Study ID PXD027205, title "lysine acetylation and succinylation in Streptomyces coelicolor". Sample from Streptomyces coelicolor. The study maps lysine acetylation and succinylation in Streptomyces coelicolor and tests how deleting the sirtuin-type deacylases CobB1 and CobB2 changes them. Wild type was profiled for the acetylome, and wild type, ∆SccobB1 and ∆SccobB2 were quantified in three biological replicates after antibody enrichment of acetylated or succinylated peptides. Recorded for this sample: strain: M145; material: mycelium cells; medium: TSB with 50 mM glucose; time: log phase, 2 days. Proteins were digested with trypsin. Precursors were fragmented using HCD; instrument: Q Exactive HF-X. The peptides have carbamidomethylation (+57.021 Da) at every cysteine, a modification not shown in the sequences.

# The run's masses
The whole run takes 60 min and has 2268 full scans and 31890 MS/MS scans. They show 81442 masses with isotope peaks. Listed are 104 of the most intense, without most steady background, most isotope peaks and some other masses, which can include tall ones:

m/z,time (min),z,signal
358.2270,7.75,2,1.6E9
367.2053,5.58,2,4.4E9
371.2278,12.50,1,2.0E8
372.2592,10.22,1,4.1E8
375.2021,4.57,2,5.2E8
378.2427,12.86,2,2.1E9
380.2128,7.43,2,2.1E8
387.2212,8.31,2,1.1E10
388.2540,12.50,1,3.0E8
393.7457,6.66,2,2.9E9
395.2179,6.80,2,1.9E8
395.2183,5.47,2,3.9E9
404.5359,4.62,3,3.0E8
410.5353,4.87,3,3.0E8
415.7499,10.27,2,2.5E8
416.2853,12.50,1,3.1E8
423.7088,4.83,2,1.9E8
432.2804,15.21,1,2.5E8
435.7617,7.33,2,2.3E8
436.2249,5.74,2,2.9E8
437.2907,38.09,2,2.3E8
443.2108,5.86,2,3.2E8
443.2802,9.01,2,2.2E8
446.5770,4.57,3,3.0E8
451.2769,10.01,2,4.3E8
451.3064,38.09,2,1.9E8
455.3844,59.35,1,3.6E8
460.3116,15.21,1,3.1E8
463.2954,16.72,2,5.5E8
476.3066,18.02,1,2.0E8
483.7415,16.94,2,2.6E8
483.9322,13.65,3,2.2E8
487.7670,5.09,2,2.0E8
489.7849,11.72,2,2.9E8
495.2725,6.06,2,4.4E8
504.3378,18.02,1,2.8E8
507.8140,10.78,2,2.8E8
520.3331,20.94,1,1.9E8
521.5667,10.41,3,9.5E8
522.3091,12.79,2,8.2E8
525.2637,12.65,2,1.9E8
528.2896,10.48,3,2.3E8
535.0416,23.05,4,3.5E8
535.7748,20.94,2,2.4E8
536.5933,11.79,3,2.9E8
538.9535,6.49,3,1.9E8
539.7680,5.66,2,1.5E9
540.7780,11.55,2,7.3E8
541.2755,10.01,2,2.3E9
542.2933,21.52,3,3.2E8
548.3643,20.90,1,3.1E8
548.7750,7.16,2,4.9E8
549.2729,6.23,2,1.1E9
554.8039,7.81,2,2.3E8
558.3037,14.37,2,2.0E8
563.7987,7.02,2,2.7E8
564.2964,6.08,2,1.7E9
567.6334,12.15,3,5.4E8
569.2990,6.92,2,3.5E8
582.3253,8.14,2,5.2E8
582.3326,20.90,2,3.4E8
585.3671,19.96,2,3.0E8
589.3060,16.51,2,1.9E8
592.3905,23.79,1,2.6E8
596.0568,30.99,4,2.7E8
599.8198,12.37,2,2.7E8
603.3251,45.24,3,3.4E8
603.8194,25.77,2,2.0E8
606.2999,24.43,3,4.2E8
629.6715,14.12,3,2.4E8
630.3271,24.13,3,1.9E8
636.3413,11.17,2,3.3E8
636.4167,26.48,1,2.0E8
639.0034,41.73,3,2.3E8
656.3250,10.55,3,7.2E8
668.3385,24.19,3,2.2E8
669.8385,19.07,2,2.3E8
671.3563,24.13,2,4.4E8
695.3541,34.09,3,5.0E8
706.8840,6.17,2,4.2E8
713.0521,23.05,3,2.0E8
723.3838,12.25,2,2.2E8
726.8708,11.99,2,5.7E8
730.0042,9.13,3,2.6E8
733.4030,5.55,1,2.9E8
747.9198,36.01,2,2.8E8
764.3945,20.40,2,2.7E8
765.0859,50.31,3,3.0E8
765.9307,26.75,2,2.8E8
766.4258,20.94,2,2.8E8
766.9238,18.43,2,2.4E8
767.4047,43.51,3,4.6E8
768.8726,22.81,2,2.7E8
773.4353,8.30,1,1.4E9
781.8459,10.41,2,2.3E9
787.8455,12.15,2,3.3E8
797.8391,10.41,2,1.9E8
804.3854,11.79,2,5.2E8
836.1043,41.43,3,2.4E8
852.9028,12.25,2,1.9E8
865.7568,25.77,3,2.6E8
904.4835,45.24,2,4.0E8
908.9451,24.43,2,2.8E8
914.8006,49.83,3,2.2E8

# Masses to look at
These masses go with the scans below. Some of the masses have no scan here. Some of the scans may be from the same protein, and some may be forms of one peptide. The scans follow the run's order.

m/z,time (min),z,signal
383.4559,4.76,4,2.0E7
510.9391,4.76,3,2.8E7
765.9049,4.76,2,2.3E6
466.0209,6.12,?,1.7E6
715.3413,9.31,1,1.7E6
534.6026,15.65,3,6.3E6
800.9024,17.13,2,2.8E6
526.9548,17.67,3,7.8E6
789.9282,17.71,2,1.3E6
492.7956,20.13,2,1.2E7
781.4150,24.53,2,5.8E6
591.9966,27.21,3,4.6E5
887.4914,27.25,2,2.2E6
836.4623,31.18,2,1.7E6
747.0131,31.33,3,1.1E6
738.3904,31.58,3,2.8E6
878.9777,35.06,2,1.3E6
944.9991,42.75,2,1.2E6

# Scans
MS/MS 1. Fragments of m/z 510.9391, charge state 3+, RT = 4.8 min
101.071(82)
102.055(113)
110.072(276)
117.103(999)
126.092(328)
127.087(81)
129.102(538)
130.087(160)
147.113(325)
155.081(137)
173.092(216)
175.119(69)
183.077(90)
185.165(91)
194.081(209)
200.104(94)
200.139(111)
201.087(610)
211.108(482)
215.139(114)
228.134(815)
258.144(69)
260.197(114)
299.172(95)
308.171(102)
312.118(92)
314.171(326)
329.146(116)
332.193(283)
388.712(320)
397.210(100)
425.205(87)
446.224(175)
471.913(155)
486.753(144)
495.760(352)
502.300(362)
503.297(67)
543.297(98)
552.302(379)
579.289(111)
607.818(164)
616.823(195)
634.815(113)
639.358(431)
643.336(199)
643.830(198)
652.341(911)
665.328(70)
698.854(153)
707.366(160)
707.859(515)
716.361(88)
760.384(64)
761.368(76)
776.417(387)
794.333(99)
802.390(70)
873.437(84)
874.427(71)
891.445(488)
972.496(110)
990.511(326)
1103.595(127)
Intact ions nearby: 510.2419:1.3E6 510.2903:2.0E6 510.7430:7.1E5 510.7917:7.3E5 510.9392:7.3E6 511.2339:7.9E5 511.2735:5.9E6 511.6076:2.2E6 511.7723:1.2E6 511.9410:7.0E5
Peptide: VQAEIVDHHK(+42.01)GQK
Certainty: 99%
Could also be: none
From: Large ribosomal subunit protein bL21 (rplU, Q9L1I0)
Labelled peaks:
* 101.071 = imm(Q)
* 102.055 = imm(E)
* 110.072 = imm(H)
* 126.092 = imm(K(ac)-NH3)
* 129.102 = y1-H2O
* 130.087 = y1-NH3
* 147.113 = y1
* 173.092 = internal-AE-CO
* 183.077 = internal-AE-H2O
* 200.104 = internal-QA
* 200.139 = a2
* 201.087 = internal-AE
* 211.108 = b2-NH3
* 228.134 = b2
* 258.144 = y2-NH3
* 299.172 = b3
* 308.171 = internal-HK(+42.01)
* 314.171 = internal-AEI
* 329.146 = internal-QAE
* 332.193 = y3
* 388.712 = y6^2
* 446.224 = y7^2
* 486.753 = y8-H2O^2
* 495.760 = y8^2
* 502.300 = y4
* 543.297 = y9-H2O^2
* 552.302 = y9^2
* 607.818 = y10-H2O^2
* 616.823 = y10^2
* 639.358 = y5
* 643.336 = y11-H2O^2
* 643.830 = y11-NH3^2
* 652.341 = y11^2
* 707.366 = y12-H2O^2
* 707.859 = y12-NH3^2
* 776.417 = y6
* 873.437 = y7-H2O
* 891.445 = y7
* 972.496 = y8-H2O
* 990.511 = y8
* 1103.595 = y9

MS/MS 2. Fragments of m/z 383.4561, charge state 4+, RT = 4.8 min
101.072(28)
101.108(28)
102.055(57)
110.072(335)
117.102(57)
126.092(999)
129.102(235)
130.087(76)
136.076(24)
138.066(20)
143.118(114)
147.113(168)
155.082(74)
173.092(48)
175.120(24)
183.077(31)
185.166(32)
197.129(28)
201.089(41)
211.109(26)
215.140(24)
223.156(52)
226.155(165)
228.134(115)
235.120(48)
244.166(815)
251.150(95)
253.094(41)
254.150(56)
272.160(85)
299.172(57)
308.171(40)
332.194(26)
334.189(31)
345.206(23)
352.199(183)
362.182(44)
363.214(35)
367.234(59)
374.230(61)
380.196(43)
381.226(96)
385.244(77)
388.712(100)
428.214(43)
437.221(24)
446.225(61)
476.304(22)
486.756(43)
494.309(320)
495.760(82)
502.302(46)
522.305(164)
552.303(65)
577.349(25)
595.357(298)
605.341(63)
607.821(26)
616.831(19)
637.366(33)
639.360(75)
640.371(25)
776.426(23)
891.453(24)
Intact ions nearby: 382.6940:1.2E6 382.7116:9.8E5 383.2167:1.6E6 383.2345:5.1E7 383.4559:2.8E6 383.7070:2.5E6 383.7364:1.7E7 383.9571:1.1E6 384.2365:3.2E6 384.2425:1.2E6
Same neutral mass as scan 1, at another charge and at about the same time. Recurring here: scan 1's y5, y6, y6^2, y7, y7^2, y8^2, y9^2 and y10^2.
Peptide: VQAEIVDHHK(+42.01)GQK
Certainty: 99%
Could also be: none
From: Large ribosomal subunit protein bL21 (rplU, Q9L1I0)
Labelled peaks:
* 101.072 = imm(Q)
* 101.108 = imm(K)
* 102.055 = imm(E)
* 110.072 = imm(H)
* 126.092 = imm(K(ac)-NH3)
* 129.102 = y1-H2O
* 130.087 = y1-NH3
* 143.118 = imm(K(ac))
* 147.113 = y1
* 211.109 = b2-NH3
* 228.134 = b2
* 299.172 = b3
* 332.194 = y3
* 380.196 = y6-NH3^2
* 388.712 = y6^2
* 428.214 = b4
* 437.221 = y7-H2O^2
* 446.225 = y7^2
* 486.756 = y8-H2O^2
* 495.760 = y8^2
* 502.302 = y4
* 552.303 = y9^2
* 607.821 = y10-H2O^2
* 616.831 = y10^2
* 639.360 = y5
* 640.371 = b6
* 776.426 = y6
* 891.453 = y7

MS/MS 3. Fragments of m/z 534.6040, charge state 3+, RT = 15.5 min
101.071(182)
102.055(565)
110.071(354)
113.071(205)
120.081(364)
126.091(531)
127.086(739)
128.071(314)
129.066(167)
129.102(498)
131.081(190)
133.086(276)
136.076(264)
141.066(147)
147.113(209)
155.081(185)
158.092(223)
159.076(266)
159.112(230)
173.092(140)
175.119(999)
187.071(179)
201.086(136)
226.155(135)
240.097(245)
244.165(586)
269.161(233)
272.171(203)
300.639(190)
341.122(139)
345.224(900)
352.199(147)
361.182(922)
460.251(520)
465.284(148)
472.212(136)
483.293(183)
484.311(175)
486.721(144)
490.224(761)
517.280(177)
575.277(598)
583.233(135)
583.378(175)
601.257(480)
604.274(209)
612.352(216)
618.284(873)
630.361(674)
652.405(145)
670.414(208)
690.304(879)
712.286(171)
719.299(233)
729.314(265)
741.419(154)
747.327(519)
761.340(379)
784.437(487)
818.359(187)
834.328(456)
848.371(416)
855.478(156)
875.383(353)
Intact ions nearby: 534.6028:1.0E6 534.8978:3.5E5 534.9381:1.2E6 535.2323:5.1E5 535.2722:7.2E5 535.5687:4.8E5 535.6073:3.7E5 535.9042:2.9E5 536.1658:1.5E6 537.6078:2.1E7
Peptide: (+43.01)-LPKTFPGAEQEGER
Certainty: 65%
Could also be: LPK(+43.01)TFPGAEQEGER [5%]
From: Pseudouridine synthase (SCO1768, Q9S232), if the peptide is right
Labelled peaks, taking the likeliest candidate:
* 101.071 = imm(Q)
* 102.055 = imm(E)
* 120.081 = imm(F)
* 127.086 = internal-PG-CO
* 129.066 = internal-GA
* 129.102 = a1
* 155.081 = internal-PG
* 158.092 = y1-NH3
* 159.076 = internal-EG-CO
* 173.092 = internal-AE-CO
* 175.119 = y1
* 187.071 = internal-EG
* 201.086 = internal-AE
* 226.155 = a2
* 300.639 = y5-H2O^2
* 361.182 = y3
* 465.284 = b4-H2O
* 472.212 = y4-H2O
* 483.293 = b4
* 486.721 = y9^2
* 490.224 = y4
* 601.257 = y5-NH3
* 612.352 = b5-H2O
* 618.284 = y5
* 630.361 = b5
* 729.314 = y6-H2O
* 747.327 = y6
* 784.437 = b7
* 818.359 = y7
* 855.478 = b8
* 875.383 = y8

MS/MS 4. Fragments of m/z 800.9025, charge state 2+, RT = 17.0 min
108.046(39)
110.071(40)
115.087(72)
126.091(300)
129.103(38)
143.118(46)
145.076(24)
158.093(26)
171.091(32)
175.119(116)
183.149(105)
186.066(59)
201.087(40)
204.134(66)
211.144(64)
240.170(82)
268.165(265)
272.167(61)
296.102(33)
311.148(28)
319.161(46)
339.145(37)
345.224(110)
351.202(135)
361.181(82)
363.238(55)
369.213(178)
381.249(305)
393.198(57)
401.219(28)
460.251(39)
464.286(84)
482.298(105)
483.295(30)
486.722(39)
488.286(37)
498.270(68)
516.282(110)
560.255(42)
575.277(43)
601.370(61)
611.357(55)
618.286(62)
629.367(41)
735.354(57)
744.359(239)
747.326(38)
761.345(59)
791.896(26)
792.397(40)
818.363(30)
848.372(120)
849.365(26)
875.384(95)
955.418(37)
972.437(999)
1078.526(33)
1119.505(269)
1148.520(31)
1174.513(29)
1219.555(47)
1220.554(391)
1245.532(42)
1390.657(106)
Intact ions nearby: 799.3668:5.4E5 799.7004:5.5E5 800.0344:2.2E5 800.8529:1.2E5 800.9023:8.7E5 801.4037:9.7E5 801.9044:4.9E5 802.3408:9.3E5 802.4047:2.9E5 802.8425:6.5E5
Peptide: LPK(+42.01)TFPGAEQEGER
Certainty: 99%
Could also be: none
From: Pseudouridine synthase (SCO1768, Q9S232)
Labelled peaks:
* 126.091 = imm(K(ac)-NH3)
* 143.118 = imm(K(ac))
* 158.093 = y1-NH3
* 175.119 = y1
* 183.149 = a2
* 201.087 = internal-AE
* 211.144 = b2
* 240.170 = internal-PK(+42.01)-CO
* 268.165 = internal-PK(+42.01)
* 351.202 = internal-PK(+42.01)T-H2O
* 361.181 = y3
* 363.238 = b3-H2O
* 369.213 = internal-PK(+42.01)T
* 381.249 = b3
* 464.286 = b4-H2O
* 482.298 = b4
* 486.722 = y9^2
* 516.282 = internal-PK(+42.01)TF
* 560.255 = y10^2
* 601.370 = a5
* 611.357 = b5-H2O
* 618.286 = y5
* 629.367 = b5
* 735.354 = y13-H2O^2
* 744.359 = y13^2
* 747.326 = y6
* 791.896 = parent-H2O^2
* 792.397 = parent-H2O^2 isotope
* 818.363 = y7
* 875.384 = y8
* 955.418 = y9-NH3
* 972.437 = y9
* 1119.505 = y10
* 1220.554 = y11
* 1390.657 = y12

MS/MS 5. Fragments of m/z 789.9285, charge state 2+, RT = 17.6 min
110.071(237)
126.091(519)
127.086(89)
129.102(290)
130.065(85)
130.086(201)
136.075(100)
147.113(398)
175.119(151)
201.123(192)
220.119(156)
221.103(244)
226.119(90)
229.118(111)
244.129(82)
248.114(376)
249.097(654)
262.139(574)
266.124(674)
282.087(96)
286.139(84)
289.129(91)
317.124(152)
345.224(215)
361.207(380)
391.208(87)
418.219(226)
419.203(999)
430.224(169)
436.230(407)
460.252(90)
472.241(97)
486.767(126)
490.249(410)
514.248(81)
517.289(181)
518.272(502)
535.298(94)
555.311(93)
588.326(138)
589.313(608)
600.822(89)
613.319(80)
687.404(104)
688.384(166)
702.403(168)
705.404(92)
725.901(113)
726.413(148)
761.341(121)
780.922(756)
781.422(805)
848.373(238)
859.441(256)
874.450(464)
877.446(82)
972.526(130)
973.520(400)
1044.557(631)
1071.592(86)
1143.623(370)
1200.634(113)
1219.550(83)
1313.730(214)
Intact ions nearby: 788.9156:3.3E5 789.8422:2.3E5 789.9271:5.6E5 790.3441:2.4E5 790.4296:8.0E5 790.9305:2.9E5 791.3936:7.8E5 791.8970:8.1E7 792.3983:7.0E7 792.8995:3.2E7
Peptide: QHK(+42.01)VAVGDIVEVDK
Certainty: 99%
Could also be: none
From: Large ribosomal subunit protein bL21 (rplU, Q9L1I0)
Labelled peaks:
* 110.071 = imm(H)
* 126.091 = imm(K(ac)-NH3)
* 129.102 = y1-H2O
* 130.086 = y1-NH3
* 147.113 = y1
* 201.123 = internal-DI-CO
* 229.118 = internal-DI
* 244.129 = y2-H2O
* 248.114 = b2-H2O
* 249.097 = b2-NH3
* 262.139 = y2
* 266.124 = b2
* 286.139 = internal-GDI
* 361.207 = y3
* 418.219 = b3-H2O
* 419.203 = b3-NH3
* 430.224 = b8-H2O^2
* 436.230 = b3
* 472.241 = y4-H2O
* 486.767 = b9-H2O^2
* 490.249 = y4
* 517.289 = b4-H2O
* 518.272 = b4-NH3
* 535.298 = b4
* 588.326 = b5-H2O
* 589.313 = y5
* 600.822 = b11-H2O^2
* 702.403 = y6
* 705.404 = b6
* 725.901 = y13^2
* 780.922 = parent-H2O^2
* 781.422 = parent-H2O^2 isotope
* 859.441 = b8-H2O
* 874.450 = y8
* 877.446 = b8
* 972.526 = b9-H2O
* 973.520 = y9
* 1044.557 = y10
* 1071.592 = b10-H2O
* 1143.623 = y11
* 1200.634 = b11-H2O
* 1313.730 = y12

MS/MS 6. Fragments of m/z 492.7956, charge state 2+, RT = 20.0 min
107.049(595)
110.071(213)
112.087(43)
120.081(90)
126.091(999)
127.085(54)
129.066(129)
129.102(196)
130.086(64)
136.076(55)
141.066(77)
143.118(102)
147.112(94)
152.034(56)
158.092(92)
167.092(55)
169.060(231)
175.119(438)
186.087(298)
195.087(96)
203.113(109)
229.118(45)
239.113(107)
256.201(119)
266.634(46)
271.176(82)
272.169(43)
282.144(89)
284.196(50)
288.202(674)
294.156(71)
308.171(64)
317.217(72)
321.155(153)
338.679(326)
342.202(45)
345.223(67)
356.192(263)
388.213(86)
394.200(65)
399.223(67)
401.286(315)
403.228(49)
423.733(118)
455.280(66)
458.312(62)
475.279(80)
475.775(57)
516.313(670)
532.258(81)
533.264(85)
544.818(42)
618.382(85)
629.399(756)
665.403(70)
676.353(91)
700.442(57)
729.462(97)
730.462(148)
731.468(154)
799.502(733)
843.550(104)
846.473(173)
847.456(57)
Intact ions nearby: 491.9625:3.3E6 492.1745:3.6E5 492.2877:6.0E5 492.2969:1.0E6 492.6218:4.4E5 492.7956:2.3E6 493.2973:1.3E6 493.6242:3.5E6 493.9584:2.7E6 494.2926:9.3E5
Peptide: GQK(+42.01)IDILR
Certainty: 95%
Could also be: none
From: Large ribosomal subunit protein bL21 (rplU, Q9L1I0)
Labelled peaks:
* 112.087 = imm(R-NH3)
* 126.091 = imm(K(ac)-NH3)
* 143.118 = imm(K(ac))
* 158.092 = a2
* 169.060 = b2-NH3
* 175.119 = y1
* 186.087 = b2
* 229.118 = internal-ID
* 256.201 = internal-K(+42.01)I-CO
* 271.176 = y2-NH3
* 284.196 = internal-K(+42.01)I
* 288.202 = y2
* 342.202 = internal-IDI
* 356.192 = b3
* 399.223 = internal-K(+42.01)ID
* 401.286 = y3
* 455.280 = y7-H2O^2
* 516.313 = y4
* 629.399 = y5
* 799.502 = y6

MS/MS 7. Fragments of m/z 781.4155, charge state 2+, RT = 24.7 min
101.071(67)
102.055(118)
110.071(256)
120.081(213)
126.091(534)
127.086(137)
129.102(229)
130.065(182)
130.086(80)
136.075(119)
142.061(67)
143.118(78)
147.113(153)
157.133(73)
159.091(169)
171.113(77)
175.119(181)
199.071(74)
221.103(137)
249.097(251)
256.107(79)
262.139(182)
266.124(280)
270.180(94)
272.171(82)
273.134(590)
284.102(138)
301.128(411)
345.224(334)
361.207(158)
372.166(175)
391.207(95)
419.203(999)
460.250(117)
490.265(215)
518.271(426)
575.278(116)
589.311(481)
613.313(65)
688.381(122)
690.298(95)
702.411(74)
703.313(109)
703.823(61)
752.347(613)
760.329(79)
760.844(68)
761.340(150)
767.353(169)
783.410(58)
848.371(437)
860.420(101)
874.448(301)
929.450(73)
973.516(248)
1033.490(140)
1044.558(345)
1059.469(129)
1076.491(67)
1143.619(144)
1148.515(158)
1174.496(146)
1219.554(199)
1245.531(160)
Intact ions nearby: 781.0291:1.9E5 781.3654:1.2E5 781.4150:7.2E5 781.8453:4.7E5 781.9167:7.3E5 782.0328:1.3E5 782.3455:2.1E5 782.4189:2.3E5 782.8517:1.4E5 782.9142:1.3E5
Relative to scan 5, this peptide measures about 17.03 Da lighter. Shared peaks include scan 5's y1, y2, y3, y6, y8, y10 and y11. Shifted by that mass: that scan's b2 to 249.097, b3 to 419.203, b4 to 518.271, b6 to 688.381, b8 to 860.420.
Peptide: (-17.03)-QHK(+42.01)VAVGDIVEVDK
Certainty: 99%
Could also be: none
From: Large ribosomal subunit protein bL21 (rplU, Q9L1I0)
Labelled peaks:
* 101.071 = imm(Q)
* 102.055 = imm(E)
* 110.071 = imm(H)
* 126.091 = imm(K(ac)-NH3)
* 129.102 = y1-H2O
* 130.086 = y1-NH3
* 143.118 = imm(K(ac))
* 147.113 = y1
* 221.103 = a2
* 249.097 = b2
* 262.139 = y2
* 270.180 = internal-VAV
* 361.207 = y3
* 391.207 = a3
* 419.203 = b3
* 518.271 = b4
* 589.311 = b5
* 688.381 = b6
* 702.411 = y6
* 860.420 = b8
* 874.448 = y8
* 973.516 = b9
* 1044.558 = y10
* 1143.619 = y11

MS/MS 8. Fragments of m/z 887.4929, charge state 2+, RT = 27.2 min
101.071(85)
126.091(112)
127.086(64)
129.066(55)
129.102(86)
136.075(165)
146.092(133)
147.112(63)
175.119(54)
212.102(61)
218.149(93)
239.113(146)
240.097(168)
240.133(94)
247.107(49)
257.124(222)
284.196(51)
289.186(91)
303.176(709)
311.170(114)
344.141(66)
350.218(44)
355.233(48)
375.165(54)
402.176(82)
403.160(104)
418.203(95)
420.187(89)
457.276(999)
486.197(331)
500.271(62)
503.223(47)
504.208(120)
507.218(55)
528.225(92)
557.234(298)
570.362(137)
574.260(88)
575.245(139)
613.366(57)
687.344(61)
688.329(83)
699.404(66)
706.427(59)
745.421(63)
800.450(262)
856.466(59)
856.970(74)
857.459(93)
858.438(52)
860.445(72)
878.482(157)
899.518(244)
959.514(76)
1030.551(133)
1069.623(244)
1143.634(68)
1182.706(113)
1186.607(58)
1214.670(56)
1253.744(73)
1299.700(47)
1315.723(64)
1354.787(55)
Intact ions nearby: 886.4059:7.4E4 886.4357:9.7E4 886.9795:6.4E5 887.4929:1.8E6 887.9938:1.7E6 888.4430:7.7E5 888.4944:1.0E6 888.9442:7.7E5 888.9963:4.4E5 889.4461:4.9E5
Peptide: QQYTAIK(+42.01)VTEIPAAAK
Certainty: 99%
Could also be: none
From: Large ribosomal subunit protein bL21 (rplU, Q9L1I0)
Labelled peaks:
* 101.071 = a1
* 126.091 = imm(K(ac)-NH3)
* 129.102 = y1-H2O
* 136.075 = imm(Y)
* 147.112 = y1
* 218.149 = y2
* 239.113 = b2-H2O
* 240.097 = b2-NH3
* 240.133 = internal-PAA
* 257.124 = b2
* 284.196 = internal-IK(+42.01)
* 289.186 = y3
* 311.170 = internal-PAAA
* 355.233 = internal-AIK(+42.01)
* 402.176 = b3-H2O
* 403.160 = b3-NH3
* 420.187 = b3
* 457.276 = y5
* 500.271 = internal-K(+42.01)VTE
* 503.223 = b4-H2O
* 504.208 = b4-NH3
* 570.362 = y6
* 574.260 = b5-H2O
* 575.245 = b5-NH3
* 687.344 = b6-H2O
* 688.329 = b6-NH3
* 699.404 = y7
* 800.450 = y8
* 858.438 = b7-NH3
* 878.482 = parent-H2O^2
* 899.518 = y9
* 1069.623 = y10
* 1182.706 = y11
* 1186.607 = b10-H2O
* 1253.744 = y12
* 1299.700 = b11-H2O
* 1354.787 = y13

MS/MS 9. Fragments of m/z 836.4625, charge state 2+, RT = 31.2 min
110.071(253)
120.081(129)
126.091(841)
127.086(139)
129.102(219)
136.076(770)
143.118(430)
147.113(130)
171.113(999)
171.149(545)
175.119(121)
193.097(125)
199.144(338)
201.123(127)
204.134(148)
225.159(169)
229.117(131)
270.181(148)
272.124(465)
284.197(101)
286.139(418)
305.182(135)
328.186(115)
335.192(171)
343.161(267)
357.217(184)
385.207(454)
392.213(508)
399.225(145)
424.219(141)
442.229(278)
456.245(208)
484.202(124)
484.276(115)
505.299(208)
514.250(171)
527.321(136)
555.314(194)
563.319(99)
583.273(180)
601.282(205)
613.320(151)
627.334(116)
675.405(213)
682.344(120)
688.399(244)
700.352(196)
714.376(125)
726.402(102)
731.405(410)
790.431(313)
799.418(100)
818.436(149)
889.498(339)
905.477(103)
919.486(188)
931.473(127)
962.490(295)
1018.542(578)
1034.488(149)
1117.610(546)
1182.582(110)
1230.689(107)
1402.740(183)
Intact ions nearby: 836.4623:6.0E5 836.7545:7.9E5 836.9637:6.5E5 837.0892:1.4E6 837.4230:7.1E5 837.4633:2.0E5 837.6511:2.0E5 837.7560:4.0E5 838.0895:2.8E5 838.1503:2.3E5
Peptide: VAVGDIVEVDK(+42.01)ISTGK
Certainty: 99%
Could also be: none
From: Large ribosomal subunit protein bL21 (rplU, Q9L1I0)
Labelled peaks:
* 126.091 = imm(K(ac)-NH3)
* 129.102 = y1-H2O
* 143.118 = a2
* 147.113 = y1
* 171.113 = b2
* 204.134 = y2
* 270.181 = b3
* 272.124 = internal-VGD
* 286.139 = internal-GDI
* 305.182 = y3
* 328.186 = internal-DIV
* 343.161 = internal-AVGD
* 385.207 = internal-VDK(+42.01)
* 392.213 = y4
* 399.225 = internal-DK(+42.01)I
* 424.219 = b5-H2O
* 442.229 = b5
* 505.299 = y5
* 514.250 = internal-EVDK(+42.01)
* 527.321 = a6
* 555.314 = b6
* 675.405 = y6
* 790.431 = y7
* 889.498 = y8
* 1018.542 = y9
* 1117.610 = y10
* 1230.689 = y11
* 1402.740 = y13

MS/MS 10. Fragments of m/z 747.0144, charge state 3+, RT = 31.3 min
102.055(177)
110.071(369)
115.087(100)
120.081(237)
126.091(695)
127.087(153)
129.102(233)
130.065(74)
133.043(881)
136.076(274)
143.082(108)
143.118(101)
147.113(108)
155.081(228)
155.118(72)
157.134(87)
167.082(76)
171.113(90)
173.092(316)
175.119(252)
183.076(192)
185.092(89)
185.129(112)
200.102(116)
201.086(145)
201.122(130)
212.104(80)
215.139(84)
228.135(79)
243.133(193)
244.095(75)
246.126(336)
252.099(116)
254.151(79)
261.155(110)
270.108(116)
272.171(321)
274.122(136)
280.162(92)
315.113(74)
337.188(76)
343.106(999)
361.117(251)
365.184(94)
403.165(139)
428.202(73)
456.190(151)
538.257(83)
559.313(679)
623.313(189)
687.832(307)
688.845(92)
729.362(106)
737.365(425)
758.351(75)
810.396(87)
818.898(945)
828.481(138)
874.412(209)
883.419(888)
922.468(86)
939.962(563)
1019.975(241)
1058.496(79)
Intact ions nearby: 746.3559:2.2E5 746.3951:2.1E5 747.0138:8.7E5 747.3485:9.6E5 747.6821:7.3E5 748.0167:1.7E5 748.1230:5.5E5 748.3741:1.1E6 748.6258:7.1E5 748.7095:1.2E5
Peptide: EACLEYVEK(+42.01)NWTDMRPR
Certainty: 99%
Could also be: none
From: Protein MbtH (SCO3218, Q9Z388)
Labelled peaks:
* 102.055 = a1
* 126.091 = imm(K(ac)-NH3)
* 133.043 = imm(C(cam))
* 136.076 = imm(Y)
* 143.118 = imm(K(ac))
* 173.092 = a2
* 175.119 = y1
* 183.076 = b2-H2O
* 201.086 = b2
* 215.139 = internal-LE-CO
* 243.133 = internal-LE
* 246.126 = internal-CL-CO
* 272.171 = y2
* 274.122 = internal-CL
* 280.162 = y4^2
* 343.106 = b3-H2O
* 361.117 = b3
* 403.165 = internal-CLE
* 456.190 = b4-H2O
* 538.257 = y8^2
* 559.313 = y4
* 623.313 = y9^2
* 687.832 = y10^2
* 737.365 = y11^2
* 818.898 = y12^2
* 874.412 = y13-H2O^2
* 883.419 = y13^2
* 939.962 = y14^2
* 1019.975 = y15^2

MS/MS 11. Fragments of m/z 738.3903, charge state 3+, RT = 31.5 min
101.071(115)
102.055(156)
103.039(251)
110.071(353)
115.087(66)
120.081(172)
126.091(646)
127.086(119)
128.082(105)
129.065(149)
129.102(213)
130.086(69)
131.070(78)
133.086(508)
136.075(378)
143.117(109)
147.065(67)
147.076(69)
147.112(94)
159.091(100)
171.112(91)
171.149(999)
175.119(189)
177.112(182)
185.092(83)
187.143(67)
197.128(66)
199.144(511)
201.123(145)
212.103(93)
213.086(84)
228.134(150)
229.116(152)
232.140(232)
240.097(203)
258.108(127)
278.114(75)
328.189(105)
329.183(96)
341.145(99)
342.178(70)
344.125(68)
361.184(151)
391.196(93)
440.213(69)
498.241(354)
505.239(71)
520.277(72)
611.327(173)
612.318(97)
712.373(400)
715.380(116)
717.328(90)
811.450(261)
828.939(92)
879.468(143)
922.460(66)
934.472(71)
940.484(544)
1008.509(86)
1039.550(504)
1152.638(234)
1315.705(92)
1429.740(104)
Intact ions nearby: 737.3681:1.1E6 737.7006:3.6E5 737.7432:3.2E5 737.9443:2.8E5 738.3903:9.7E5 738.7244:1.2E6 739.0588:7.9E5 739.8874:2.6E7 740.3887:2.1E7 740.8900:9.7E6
Peptide: VVEQTGK(+42.01)NYLVEVTLHEGR
Certainty: 99%
Could also be: none
From: Pseudouridine synthase (SCO1768, Q9S232)
Labelled peaks:
* 101.071 = imm(Q)
* 102.055 = imm(E)
* 110.071 = imm(H)
* 126.091 = imm(K(ac)-NH3)
* 136.075 = imm(Y)
* 143.117 = imm(K(ac))
* 171.149 = a2
* 175.119 = y1
* 199.144 = b2
* 201.123 = internal-VT
* 228.134 = internal-GK(+42.01)
* 229.116 = internal-VE
* 232.140 = y2
* 240.097 = internal-EQ-H2O
* 258.108 = internal-EQ
* 278.114 = internal-NY
* 328.189 = b3
* 329.183 = internal-TGK(+42.01)
* 342.178 = internal-GK(+42.01)N
* 361.184 = y3
* 391.196 = internal-NYL
* 498.241 = y4
* 505.239 = internal-GK(+42.01)NY
* 520.277 = y9^2
* 611.327 = y5
* 712.373 = y6
* 715.380 = y12^2
* 811.450 = y7
* 828.939 = y14^2
* 879.468 = y15^2
* 940.484 = y8
* 1039.550 = y9
* 1152.638 = y10
* 1315.705 = y11
* 1429.740 = y12

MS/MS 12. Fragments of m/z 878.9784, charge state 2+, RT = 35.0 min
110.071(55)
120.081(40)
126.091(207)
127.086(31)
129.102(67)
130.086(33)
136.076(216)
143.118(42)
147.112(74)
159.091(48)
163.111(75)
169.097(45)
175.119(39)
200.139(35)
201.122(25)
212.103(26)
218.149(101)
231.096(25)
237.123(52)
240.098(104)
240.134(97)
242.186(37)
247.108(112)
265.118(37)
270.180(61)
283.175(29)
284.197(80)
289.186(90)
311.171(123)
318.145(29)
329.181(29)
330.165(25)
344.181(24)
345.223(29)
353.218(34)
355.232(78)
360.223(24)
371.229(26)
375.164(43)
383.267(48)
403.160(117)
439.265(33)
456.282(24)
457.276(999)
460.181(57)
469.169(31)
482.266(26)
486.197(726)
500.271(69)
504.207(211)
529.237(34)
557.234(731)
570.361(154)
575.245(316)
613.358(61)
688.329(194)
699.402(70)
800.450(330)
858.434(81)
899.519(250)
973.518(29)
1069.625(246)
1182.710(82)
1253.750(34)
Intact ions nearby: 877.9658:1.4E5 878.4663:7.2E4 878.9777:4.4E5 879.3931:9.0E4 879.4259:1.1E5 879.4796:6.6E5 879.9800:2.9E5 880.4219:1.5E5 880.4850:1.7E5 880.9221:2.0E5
Relative to scan 8, this peptide measures about 17.03 Da lighter. The peaks in common include scan 8's y5, y6, y7, y8, y9, y10, y11 and y12. Shifted by that mass: scan 8's b2 to 240.098, b3 to 403.160.
Peptide: (-17.03)-QQYTAIK(+42.01)VTEIPAAAK
Certainty: 99%
Could also be: none
From: Large ribosomal subunit protein bL21 (rplU, Q9L1I0)
Labelled peaks:
* 126.091 = imm(K(ac)-NH3)
* 129.102 = y1-H2O
* 130.086 = y1-NH3
* 136.076 = imm(Y)
* 143.118 = imm(K(ac))
* 147.112 = y1
* 169.097 = internal-PA
* 200.139 = y2-H2O
* 201.122 = y2-NH3
* 212.103 = a2
* 218.149 = y2
* 231.096 = internal-TE
* 237.123 = internal-YT-CO
* 240.098 = b2
* 240.134 = internal-PAA
* 242.186 = internal-K(+42.01)V-CO
* 247.108 = internal-YT-H2O
* 265.118 = internal-YT
* 270.180 = internal-K(+42.01)V
* 284.197 = internal-IK(+42.01)
* 289.186 = y3
* 311.171 = internal-PAAA
* 330.165 = internal-VTE
* 344.181 = internal-TEI
* 353.218 = internal-IPAA
* 355.232 = internal-AIK(+42.01)
* 360.223 = y4
* 371.229 = internal-K(+42.01)VT
* 375.164 = a3
* 383.267 = internal-IK(+42.01)V
* 403.160 = b3
* 456.282 = internal-TAIK(+42.01)
* 457.276 = y5
* 486.197 = b4-H2O
* 500.271 = internal-K(+42.01)VTE
* 504.207 = b4
* 557.234 = b5-H2O
* 570.361 = y6
* 575.245 = b5
* 688.329 = b6
* 699.402 = y7
* 800.450 = y8
* 858.434 = b7
* 899.519 = y9
* 1069.625 = y10
* 1182.710 = y11
* 1253.750 = y12

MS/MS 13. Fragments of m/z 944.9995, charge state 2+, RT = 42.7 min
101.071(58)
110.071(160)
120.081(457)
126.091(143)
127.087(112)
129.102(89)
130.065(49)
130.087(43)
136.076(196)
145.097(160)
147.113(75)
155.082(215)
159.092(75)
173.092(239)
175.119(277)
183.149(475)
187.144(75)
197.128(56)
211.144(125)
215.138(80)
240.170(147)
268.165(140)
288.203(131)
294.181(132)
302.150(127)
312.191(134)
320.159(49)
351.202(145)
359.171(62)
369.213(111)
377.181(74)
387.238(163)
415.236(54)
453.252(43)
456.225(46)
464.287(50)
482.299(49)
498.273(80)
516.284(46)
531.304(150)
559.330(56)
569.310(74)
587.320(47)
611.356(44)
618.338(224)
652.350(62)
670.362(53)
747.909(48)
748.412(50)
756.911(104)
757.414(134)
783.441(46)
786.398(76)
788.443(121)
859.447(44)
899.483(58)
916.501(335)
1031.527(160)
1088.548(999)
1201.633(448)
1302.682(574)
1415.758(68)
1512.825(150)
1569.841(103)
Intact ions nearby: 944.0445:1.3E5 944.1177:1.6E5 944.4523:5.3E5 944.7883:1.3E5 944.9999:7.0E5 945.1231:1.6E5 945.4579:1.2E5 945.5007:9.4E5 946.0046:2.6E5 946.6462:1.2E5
Peptide: TAFGPITLGDQK(+42.01)SGWLR
Certainty: 99%
Could also be: none
From: Pseudouridine synthase (SCO1768, Q9S232)
Labelled peaks:
* 101.071 = imm(Q)
* 120.081 = imm(F)
* 126.091 = imm(K(ac)-NH3)
* 145.097 = a2
* 155.082 = b2-H2O
* 159.092 = imm(W)
* 173.092 = b2
* 175.119 = y1
* 183.149 = internal-PI-CO
* 187.144 = internal-IT-CO
* 197.128 = internal-IT-H2O
* 211.144 = internal-PI
* 215.138 = internal-IT
* 268.165 = internal-GPI
* 288.203 = y2
* 294.181 = internal-PIT-H2O
* 302.150 = b3-H2O
* 312.191 = internal-PIT
* 320.159 = b3
* 359.171 = b4-H2O
* 369.213 = internal-GPIT
* 377.181 = b4
* 415.236 = internal-FGPI
* 456.225 = b5-H2O
* 482.299 = internal-PITLG
* 531.304 = y4
* 569.310 = b6-H2O
* 587.320 = b6
* 618.338 = y5
* 670.362 = b7-H2O
* 747.909 = y13-H2O^2
* 748.412 = y13-H2O^2 isotope
* 756.911 = y13^2
* 757.414 = y13^2 isotope
* 783.441 = b8-H2O
* 788.443 = y6
* 916.501 = y7
* 1031.527 = y8
* 1088.548 = y9
* 1201.633 = y10
* 1302.682 = y11
* 1415.758 = y12
* 1512.825 = y13
* 1569.841 = y14

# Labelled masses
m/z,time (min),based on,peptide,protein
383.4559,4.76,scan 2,VQAEIVDHHK(+42.01)GQK,rplU
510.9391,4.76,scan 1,VQAEIVDHHK(+42.01)GQK,rplU
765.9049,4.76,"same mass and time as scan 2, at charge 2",VQAEIVDHHK(+42.01)GQK,rplU
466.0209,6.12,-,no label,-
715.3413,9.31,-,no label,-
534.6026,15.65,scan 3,(+43.01)-LPKTFPGAEQEGER (uncertain),"Pseudouridine synthase (Q9S232), if the peptide is right"
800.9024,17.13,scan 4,LPK(+42.01)TFPGAEQEGER,Pseudouridine synthase (Q9S232)
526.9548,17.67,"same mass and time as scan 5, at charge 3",QHK(+42.01)VAVGDIVEVDK,rplU
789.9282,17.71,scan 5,QHK(+42.01)VAVGDIVEVDK,rplU
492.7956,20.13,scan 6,GQK(+42.01)IDILR,rplU
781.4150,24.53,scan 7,(-17.03)-QHK(+42.01)VAVGDIVEVDK,rplU
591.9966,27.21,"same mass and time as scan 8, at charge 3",QQYTAIK(+42.01)VTEIPAAAK,rplU
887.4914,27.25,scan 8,QQYTAIK(+42.01)VTEIPAAAK,rplU
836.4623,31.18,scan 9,VAVGDIVEVDK(+42.01)ISTGK,rplU
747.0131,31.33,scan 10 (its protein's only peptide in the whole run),EACLEYVEK(+42.01)NWTDMRPR,Protein MbtH (Q9Z388) (rests on one peptide)
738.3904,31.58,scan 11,VVEQTGK(+42.01)NYLVEVTLHEGR,Pseudouridine synthase (Q9S232)
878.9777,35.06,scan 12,(-17.03)-QQYTAIK(+42.01)VTEIPAAAK,rplU
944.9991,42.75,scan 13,TAFGPITLGDQK(+42.01)SGWLR,Pseudouridine synthase (Q9S232)

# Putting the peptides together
- Scans 1, 2, 5, 6, 7, 8, 9 and 12: 5 peptides of Large ribosomal subunit protein bL21 (rplU, Q9L1I0). These scans cover residues 11-29, 59-76 and 91-106 of its 106 residues.
- Scans 4, 11 and 13: 3 peptides of Pseudouridine synthase (SCO1768, Q9S232). These scans cover residues 123-136, 300-318 and 339-355 of its 371 residues. Scan 3 may belong here too.